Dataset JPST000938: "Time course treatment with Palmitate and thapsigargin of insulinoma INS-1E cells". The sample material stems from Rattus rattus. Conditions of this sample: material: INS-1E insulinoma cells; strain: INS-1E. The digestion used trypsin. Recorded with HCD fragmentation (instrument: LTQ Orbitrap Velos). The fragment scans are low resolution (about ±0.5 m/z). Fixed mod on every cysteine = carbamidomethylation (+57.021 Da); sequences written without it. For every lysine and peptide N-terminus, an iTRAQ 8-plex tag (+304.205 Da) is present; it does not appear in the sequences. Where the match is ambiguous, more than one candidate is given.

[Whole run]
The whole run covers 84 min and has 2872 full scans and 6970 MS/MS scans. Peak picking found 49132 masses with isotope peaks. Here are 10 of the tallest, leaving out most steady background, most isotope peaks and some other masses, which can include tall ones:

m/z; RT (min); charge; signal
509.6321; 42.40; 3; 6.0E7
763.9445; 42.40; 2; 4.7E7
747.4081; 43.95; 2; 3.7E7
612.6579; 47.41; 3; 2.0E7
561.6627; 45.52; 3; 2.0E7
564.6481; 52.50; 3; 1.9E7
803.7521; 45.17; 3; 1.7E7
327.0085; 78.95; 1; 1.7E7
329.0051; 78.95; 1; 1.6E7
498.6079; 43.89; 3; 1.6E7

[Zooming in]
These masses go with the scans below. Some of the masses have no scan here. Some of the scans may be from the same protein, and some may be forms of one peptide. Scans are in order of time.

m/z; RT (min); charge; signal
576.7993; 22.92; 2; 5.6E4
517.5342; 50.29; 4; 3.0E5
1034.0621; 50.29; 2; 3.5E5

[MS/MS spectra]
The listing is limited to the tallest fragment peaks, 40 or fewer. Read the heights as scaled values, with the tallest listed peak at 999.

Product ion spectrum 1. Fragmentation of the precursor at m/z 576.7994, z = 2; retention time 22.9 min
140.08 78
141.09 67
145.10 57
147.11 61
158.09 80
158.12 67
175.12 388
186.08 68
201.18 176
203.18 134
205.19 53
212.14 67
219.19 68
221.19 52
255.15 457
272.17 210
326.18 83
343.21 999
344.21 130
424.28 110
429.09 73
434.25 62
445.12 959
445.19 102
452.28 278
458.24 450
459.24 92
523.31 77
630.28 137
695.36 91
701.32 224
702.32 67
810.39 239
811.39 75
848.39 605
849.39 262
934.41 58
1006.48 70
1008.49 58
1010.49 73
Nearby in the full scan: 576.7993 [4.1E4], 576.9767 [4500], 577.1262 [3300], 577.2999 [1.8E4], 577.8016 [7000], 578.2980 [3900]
Leading candidate: M(+15.99)ATAPGER [0.60] or something unlisted [0.40]
Identified fragments: 175.12 -> y1, 458.24 -> y4, 630.28 -> y6, 701.32 -> y7, 452.28 -> b1, 523.31 -> b2, 695.36 -> b4, 158.09 -> y1-NH3, 343.21 -> y3-H2O, 424.28 -> a1, 459.24 -> y4 iso1, 702.32 -> y7 iso1

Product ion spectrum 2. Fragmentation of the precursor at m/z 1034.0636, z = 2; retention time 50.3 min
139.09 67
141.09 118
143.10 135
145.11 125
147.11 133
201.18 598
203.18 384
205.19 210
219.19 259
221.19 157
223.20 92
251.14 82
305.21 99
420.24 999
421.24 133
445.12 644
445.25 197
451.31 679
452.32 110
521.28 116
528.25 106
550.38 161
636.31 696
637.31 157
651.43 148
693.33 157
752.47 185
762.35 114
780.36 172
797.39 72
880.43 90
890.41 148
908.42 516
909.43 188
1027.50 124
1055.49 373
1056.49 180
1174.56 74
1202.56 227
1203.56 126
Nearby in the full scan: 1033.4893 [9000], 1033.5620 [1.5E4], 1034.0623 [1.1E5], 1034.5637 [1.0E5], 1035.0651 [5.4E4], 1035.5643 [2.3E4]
Leading candidate: FVNSTGYLTEAEK [0.90]
Identified fragments: 451.31 -> y1, 651.43 -> y3, 780.36 -> y4, 752.47 -> b4, 762.35 -> y4-H2O, 1055.49 -> b7-H2O

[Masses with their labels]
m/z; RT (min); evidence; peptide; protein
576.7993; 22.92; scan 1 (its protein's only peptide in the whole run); M(+15.99)ATAPGER (uncertain); Trim58, if the peptide is right (rests on one peptide)
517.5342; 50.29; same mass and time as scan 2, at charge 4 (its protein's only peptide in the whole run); FVNSTGYLTEAEK; Sumf1 (rests on one peptide)
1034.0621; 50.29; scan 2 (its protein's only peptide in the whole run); FVNSTGYLTEAEK; Sumf1 (rests on one peptide)